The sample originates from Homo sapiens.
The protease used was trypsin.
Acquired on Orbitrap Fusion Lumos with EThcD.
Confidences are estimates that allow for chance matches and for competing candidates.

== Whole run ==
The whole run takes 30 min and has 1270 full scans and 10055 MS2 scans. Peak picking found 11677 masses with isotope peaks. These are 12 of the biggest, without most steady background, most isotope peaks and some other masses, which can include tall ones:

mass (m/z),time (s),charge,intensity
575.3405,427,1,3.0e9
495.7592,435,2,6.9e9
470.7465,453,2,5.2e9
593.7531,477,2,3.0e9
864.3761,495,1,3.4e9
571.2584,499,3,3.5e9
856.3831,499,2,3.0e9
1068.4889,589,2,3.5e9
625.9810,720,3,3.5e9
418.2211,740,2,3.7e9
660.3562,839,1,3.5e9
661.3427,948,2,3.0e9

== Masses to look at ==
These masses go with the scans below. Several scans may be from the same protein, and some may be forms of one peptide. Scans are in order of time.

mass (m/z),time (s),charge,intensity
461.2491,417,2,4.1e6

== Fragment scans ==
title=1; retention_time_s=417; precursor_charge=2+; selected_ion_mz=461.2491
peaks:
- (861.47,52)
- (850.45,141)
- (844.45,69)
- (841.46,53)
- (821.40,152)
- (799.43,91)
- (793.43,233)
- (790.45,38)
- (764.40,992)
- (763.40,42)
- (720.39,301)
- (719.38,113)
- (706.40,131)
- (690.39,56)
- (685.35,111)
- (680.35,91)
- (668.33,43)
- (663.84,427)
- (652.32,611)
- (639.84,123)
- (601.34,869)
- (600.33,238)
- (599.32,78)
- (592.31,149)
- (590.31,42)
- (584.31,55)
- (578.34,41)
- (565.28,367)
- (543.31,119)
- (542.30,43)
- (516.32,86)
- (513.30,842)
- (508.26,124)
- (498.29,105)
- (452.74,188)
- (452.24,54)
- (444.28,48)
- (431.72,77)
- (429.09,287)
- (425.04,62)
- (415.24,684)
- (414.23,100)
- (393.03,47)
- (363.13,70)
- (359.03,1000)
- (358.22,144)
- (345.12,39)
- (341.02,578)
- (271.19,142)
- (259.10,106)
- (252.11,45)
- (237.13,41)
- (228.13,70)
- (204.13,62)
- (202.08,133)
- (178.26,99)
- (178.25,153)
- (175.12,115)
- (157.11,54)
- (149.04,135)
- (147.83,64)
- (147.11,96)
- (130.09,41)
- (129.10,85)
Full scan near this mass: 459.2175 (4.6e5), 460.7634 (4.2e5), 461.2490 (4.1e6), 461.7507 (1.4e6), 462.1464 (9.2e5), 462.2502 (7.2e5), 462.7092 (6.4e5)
Best match: RPSDKYR (45%)
Peaks accounted for: 157.11 [y1-H2O], 175.12 [y1], 237.13 [b2-NH3], 271.19 [c2], 358.22 [c3], 452.24 [parent-H2O 2+], 452.74 [parent-NH3 2+], 565.28 [z4], 584.31 [b5], 600.33 [c5-H], 601.34 [c5], 652.32 [z5], 668.33 [y5], 763.40 [c6-H], 764.40 [c6]

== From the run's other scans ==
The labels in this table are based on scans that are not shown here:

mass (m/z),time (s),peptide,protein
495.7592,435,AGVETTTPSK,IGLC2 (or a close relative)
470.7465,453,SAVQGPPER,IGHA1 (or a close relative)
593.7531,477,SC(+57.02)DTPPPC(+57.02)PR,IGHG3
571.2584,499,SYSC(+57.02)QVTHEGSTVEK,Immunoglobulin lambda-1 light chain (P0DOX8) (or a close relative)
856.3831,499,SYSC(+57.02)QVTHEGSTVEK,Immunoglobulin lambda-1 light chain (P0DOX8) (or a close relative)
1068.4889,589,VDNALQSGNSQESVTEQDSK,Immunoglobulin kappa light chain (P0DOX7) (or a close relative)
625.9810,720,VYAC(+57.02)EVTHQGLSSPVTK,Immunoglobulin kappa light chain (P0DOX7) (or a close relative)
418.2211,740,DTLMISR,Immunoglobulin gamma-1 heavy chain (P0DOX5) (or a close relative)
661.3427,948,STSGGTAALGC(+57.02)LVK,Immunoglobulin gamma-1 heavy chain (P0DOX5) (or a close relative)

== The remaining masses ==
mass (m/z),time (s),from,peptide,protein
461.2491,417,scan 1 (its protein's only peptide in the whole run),RPSDKYR (only a guess),"MPP4, if the peptide is right (rests on one peptide)"
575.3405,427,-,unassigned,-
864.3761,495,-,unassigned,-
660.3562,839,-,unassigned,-